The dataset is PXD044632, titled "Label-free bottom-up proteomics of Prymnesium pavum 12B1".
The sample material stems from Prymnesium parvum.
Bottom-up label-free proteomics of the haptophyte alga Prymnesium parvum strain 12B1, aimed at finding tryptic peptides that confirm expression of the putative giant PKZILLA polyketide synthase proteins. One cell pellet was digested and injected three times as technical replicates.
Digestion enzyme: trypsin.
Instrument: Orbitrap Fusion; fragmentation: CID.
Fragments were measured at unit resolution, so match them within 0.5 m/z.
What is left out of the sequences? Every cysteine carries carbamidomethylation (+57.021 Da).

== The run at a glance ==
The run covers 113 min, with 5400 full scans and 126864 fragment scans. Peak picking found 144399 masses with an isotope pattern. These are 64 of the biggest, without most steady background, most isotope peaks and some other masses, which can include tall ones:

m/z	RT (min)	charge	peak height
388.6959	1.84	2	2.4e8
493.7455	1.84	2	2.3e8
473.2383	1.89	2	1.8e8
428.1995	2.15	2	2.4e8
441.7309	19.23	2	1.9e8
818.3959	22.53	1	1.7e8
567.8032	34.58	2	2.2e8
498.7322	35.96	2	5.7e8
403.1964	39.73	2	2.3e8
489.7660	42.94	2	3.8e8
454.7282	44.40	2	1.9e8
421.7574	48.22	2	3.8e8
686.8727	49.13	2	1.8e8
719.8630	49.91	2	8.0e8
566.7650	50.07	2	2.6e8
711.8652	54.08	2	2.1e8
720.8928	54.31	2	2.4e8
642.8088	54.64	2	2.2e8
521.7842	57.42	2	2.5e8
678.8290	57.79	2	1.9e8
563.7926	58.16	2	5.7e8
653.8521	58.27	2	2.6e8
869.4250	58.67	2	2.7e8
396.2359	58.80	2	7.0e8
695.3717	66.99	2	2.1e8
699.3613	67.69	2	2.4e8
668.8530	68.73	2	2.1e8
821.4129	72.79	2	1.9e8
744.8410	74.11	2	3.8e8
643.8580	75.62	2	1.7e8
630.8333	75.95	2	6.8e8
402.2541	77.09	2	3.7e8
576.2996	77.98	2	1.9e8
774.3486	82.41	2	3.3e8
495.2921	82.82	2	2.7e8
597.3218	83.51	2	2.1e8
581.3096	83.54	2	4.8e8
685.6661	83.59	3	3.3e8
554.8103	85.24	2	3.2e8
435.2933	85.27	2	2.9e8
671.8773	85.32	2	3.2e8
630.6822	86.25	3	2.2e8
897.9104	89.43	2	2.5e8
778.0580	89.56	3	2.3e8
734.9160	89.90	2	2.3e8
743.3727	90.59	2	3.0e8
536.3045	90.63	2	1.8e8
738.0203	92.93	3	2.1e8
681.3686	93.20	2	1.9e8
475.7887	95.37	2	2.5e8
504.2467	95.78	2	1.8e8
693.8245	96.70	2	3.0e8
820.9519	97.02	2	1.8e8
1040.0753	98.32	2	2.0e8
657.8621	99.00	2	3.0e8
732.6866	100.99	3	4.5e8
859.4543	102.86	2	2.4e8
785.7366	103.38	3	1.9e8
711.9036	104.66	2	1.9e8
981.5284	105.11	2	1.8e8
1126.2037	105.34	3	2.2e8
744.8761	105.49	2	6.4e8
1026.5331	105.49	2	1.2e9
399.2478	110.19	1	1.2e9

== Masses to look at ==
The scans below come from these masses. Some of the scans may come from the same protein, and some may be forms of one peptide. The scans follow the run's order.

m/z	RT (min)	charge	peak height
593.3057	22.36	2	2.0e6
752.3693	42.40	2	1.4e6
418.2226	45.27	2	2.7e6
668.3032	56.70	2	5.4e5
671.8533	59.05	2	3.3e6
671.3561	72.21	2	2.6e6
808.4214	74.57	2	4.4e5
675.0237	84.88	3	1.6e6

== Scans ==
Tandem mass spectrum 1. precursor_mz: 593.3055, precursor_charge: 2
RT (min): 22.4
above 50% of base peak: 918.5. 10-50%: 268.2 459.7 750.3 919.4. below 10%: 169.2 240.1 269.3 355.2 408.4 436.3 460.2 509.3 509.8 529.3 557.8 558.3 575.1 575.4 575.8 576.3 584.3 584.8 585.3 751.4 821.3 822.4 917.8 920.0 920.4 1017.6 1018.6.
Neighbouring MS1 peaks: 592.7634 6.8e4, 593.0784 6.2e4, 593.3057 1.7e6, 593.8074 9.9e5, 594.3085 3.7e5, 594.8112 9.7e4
Match: APVPAPSASSSSK - confident, 99%
Source protein: Uncharacterized protein (AB1Y20_015074, A0AB34K0B6)
Peak annotations: 169.2 [b2]; 240.1 [a3]; 268.2 [b3]; 436.3 [b5]; 459.7 [y10²⁺]; 509.3 [y11²⁺]; 557.8 [y12²⁺]; 584.3 [p-H2O²⁺]; 750.3 [y8]; 751.4 [y8 13C]; 918.5 [y10]; 919.4 [y10 13C]; 1017.6 [y11]; 1018.6 [y11 13C]

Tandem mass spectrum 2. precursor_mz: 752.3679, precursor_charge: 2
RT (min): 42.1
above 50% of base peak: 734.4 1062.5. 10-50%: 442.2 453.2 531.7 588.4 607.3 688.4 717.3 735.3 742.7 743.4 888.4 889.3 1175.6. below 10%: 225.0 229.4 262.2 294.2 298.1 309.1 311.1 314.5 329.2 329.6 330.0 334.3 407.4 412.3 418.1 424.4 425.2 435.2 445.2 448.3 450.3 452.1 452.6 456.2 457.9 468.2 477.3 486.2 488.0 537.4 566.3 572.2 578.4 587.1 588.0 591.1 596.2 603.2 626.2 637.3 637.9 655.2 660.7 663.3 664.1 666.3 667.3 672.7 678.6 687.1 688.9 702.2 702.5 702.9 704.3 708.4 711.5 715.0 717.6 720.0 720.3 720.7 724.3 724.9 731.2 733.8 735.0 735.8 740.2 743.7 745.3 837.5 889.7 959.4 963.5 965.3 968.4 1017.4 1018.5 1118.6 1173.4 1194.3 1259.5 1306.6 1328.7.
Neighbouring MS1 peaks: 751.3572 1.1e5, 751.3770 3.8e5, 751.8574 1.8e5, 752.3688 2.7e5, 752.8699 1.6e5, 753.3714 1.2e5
Match: QTVLPGANDASTSSR - confident, 99%
Source protein: Uncharacterized protein (AB1Y20_021734, A0AB34JN27)
Peak annotations: 262.2 [y2]; 311.1 [b3-H2O]; 329.2 [b3]; 424.4 [b4-H2O]; 442.2 [b4]; 450.3 [y4]; 531.7 [y11²⁺]; 537.4 [y5]; 578.4 [b6-H2O]; 588.4 [y12²⁺]; 667.3 [b7]; 688.4 [y14²⁺]; 743.4 [p-H2O²⁺]; 965.3 [y10]; 1062.5 [y11]; 1175.6 [y12]

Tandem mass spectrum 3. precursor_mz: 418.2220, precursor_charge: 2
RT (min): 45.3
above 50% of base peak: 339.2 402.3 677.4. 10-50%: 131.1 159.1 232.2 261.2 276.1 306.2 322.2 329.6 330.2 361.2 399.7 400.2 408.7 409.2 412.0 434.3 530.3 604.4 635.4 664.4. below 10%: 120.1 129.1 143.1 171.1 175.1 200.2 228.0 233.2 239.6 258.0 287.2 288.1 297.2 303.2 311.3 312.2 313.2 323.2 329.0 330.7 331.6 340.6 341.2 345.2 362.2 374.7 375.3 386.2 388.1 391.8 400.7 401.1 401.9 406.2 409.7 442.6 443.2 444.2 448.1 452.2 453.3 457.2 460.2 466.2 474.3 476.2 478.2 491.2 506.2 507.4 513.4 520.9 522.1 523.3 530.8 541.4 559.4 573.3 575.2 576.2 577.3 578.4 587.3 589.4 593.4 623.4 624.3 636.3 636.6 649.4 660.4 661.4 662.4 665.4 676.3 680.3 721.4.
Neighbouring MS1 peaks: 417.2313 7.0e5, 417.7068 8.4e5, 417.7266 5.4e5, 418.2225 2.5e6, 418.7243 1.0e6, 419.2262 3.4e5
Match: SAFQGLGR - confident, 99%
Source protein: Uncharacterized protein (AB1Y20_021734, A0AB34JN27)
Peak annotations: 120.1 [imm(F)]; 131.1 [a2]; 159.1 [b2]; 175.1 [y1]; 232.2 [y2]; 306.2 [b3]; 339.2 [y6²⁺]; 345.2 [y3]; 402.3 [y4]; 408.7 [p-H2O²⁺]; 434.3 [b4]; 530.3 [y5]; 587.3 [b6-NH3]; 604.4 [b6]; 660.4 [y6-NH3]; 661.4 [b7]; 677.4 [y6]

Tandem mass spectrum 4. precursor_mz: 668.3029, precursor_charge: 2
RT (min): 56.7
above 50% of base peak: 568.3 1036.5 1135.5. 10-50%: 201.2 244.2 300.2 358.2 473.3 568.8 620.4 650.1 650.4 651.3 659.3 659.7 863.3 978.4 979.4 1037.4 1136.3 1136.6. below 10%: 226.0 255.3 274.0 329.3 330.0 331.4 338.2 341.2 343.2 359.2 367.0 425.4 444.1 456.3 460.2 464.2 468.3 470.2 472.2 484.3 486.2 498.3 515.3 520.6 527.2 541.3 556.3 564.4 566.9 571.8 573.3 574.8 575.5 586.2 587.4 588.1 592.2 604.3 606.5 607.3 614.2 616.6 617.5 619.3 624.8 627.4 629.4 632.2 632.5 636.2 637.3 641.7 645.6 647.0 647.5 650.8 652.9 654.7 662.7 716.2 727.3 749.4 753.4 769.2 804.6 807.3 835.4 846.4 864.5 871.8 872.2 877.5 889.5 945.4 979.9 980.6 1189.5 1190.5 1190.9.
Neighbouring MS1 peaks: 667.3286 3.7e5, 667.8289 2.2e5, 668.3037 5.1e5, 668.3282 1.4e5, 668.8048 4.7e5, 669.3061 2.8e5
Match: TVVGDDEFDPNK - confident, 99%
Source protein: Uncharacterized protein (AB1Y20_021734, A0AB34JN27)
Peak annotations: 201.2 [b2]; 244.2 [y2-NH3]; 300.2 [b3]; 329.3 [a4]; 341.2 [y3-NH3]; 358.2 [y3]; 359.2 [y3 13C]; 472.2 [b5]; 473.3 [y4]; 568.3 [y10²⁺]; 587.4 [b6]; 620.4 [y5]; 659.3 [p-H2O²⁺]; 749.4 [y6]; 835.4 [a8]; 863.3 [b8]; 978.4 [b9]; 979.4 [y8]; 1036.5 [y9]; 1037.4 [y9 13C]; 1135.5 [y10]; 1136.3 [y10 13C]; 1189.5 [b11]; 1190.5 [b11 13C]

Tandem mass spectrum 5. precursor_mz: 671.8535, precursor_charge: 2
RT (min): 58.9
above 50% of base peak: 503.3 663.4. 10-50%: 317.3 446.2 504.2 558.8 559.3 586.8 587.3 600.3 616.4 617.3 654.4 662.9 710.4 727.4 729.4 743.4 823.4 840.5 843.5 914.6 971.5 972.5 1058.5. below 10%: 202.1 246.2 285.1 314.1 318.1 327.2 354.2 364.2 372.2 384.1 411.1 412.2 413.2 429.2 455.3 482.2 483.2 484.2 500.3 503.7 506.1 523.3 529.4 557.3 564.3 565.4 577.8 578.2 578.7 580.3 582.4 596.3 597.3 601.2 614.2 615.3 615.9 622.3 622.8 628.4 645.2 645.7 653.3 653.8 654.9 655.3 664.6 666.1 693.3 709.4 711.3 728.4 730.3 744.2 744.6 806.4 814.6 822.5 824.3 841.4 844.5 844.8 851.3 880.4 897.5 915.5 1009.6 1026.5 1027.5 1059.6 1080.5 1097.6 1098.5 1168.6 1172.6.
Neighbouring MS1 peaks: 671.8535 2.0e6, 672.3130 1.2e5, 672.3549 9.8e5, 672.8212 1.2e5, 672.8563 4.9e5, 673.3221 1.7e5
Match: VANSGANLLGEAAR - confident, 99%
Source protein: Uncharacterized protein (AB1Y20_021734, A0AB34JN27)
Peak annotations: 246.2 [y2]; 285.1 [b3]; 317.3 [y3]; 354.2 [b4-H2O]; 372.2 [b4]; 411.1 [b5-H2O]; 446.2 [y4]; 482.2 [b6-H2O]; 483.2 [b6-NH3]; 484.2 [b6-NH3 13C]; 500.3 [b6]; 503.3 [y5]; 586.8 [y12²⁺]; 596.3 [b7-H2O]; 597.3 [b7-NH3]; 614.2 [b7]; 616.4 [y6]; 617.3 [y6 13C]; 662.9 [p-H2O²⁺]; 709.4 [b8-H2O]; 710.4 [b8-NH3]; 727.4 [b8]; 728.4 [b8 13C]; 729.4 [y7]; 730.3 [y7 13C]; 822.5 [b9-H2O]; 823.4 [b9-NH3]; 824.3 [b9-NH3 13C]; 840.5 [b9]; 841.4 [b9 13C]; 843.5 [y8]; 844.5 [y8 13C]; 880.4 [b10-NH3]; 914.6 [y9]; 915.5 [y9 13C]; 971.5 [y10]; 972.5 [y10 13C]; 1009.6 [b11-NH3]; 1026.5 [b11]; 1027.5 [b11 13C]; 1058.5 [y11]; 1059.6 [y11 13C]; 1080.5 [b12-NH3]; 1097.6 [b12]; 1098.5 [b12 13C]; 1168.6 [b13]; 1172.6 [y12]

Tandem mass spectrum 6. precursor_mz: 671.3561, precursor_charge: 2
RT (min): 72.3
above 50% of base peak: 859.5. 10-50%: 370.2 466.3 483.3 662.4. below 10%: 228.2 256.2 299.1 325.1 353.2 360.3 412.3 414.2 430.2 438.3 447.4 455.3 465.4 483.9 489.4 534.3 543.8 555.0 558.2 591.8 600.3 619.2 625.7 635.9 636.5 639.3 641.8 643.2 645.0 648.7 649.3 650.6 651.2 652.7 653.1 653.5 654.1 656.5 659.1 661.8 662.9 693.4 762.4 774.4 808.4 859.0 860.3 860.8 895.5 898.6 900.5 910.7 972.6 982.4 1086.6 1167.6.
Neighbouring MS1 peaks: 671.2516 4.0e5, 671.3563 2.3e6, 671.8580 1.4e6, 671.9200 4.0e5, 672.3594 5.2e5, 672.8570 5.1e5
Match: AALNLPLDSSGQR - confident, 99%
Source protein: Uncharacterized protein (AB1Y20_021734, A0AB34JN27)
Peak annotations: 228.2 [a3]; 256.2 [b3]; 353.2 [b4-NH3]; 360.3 [y3]; 370.2 [b4]; 447.4 [y4]; 455.3 [a5]; 466.3 [b5-NH3]; 483.3 [b5]; 534.3 [y5]; 543.8 [y10²⁺]; 600.3 [y11²⁺]; 635.9 [y12²⁺]; 649.3 [y6]; 662.4 [p-H2O²⁺]; 808.4 [b8]; 859.5 [y8]; 860.3 [y8 13C]; 972.6 [y9]; 1086.6 [y10]

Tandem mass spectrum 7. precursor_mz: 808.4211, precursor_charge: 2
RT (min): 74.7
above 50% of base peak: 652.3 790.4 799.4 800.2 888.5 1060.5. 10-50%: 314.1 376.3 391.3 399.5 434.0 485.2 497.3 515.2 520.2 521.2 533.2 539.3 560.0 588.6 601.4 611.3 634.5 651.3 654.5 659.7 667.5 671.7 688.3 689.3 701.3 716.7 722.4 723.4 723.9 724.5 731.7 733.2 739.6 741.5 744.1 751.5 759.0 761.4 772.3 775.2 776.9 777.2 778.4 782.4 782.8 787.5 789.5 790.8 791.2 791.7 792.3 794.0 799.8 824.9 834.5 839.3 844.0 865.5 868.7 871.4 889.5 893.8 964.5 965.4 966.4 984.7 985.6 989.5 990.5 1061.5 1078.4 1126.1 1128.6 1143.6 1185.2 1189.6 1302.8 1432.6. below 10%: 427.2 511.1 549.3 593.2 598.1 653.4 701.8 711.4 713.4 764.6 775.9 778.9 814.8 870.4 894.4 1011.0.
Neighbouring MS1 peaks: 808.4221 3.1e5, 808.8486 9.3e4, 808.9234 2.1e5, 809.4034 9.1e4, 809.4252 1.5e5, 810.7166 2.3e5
Match: no reliable match

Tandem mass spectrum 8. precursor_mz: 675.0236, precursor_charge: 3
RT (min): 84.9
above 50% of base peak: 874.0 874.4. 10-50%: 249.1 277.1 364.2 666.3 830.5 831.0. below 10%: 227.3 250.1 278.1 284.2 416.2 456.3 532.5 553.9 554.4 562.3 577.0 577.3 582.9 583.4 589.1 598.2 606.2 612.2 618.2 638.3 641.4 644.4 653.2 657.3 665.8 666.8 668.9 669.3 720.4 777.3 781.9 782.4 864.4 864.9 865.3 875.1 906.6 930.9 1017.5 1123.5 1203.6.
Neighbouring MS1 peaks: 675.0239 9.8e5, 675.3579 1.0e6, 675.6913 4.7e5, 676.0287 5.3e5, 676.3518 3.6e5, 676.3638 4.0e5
Match: YISPPLTQHEANILMAPK - probable, 90%
Source protein: Uncharacterized protein (AB1Y20_021734, A0AB34JN27)
Peak annotations: 249.1 [a2]; 277.1 [b2]; 364.2 [b3]; 653.2 [b6-H2O]; 781.9 [y14²⁺]; 830.5 [y15²⁺]; 864.9 [y16-H2O²⁺]; 874.0 [y16²⁺]; 1123.5 [y10]

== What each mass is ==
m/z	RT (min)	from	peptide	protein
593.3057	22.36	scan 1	APVPAPSASSSSK	Uncharacterized protein (A0AB34K0B6)
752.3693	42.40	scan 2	QTVLPGANDASTSSR	Uncharacterized protein (A0AB34JN27)
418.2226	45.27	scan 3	SAFQGLGR	Uncharacterized protein (A0AB34JN27)
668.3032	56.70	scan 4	TVVGDDEFDPNK	Uncharacterized protein (A0AB34JN27)
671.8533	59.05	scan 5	VANSGANLLGEAAR	Uncharacterized protein (A0AB34JN27)
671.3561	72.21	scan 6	AALNLPLDSSGQR	Uncharacterized protein (A0AB34JN27)
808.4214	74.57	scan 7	no label	-
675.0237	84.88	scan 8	YISPPLTQHEANILMAPK	Uncharacterized protein (A0AB34JN27)

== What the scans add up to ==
- Scans 2, 3, 4, 5, 6 and 8: 6 peptides of Uncharacterized protein (AB1Y20_021734, A0AB34JN27). These scans cover residues 30-42, 506-523, 742-755, 767-786 and 833-847 of its 854 residues.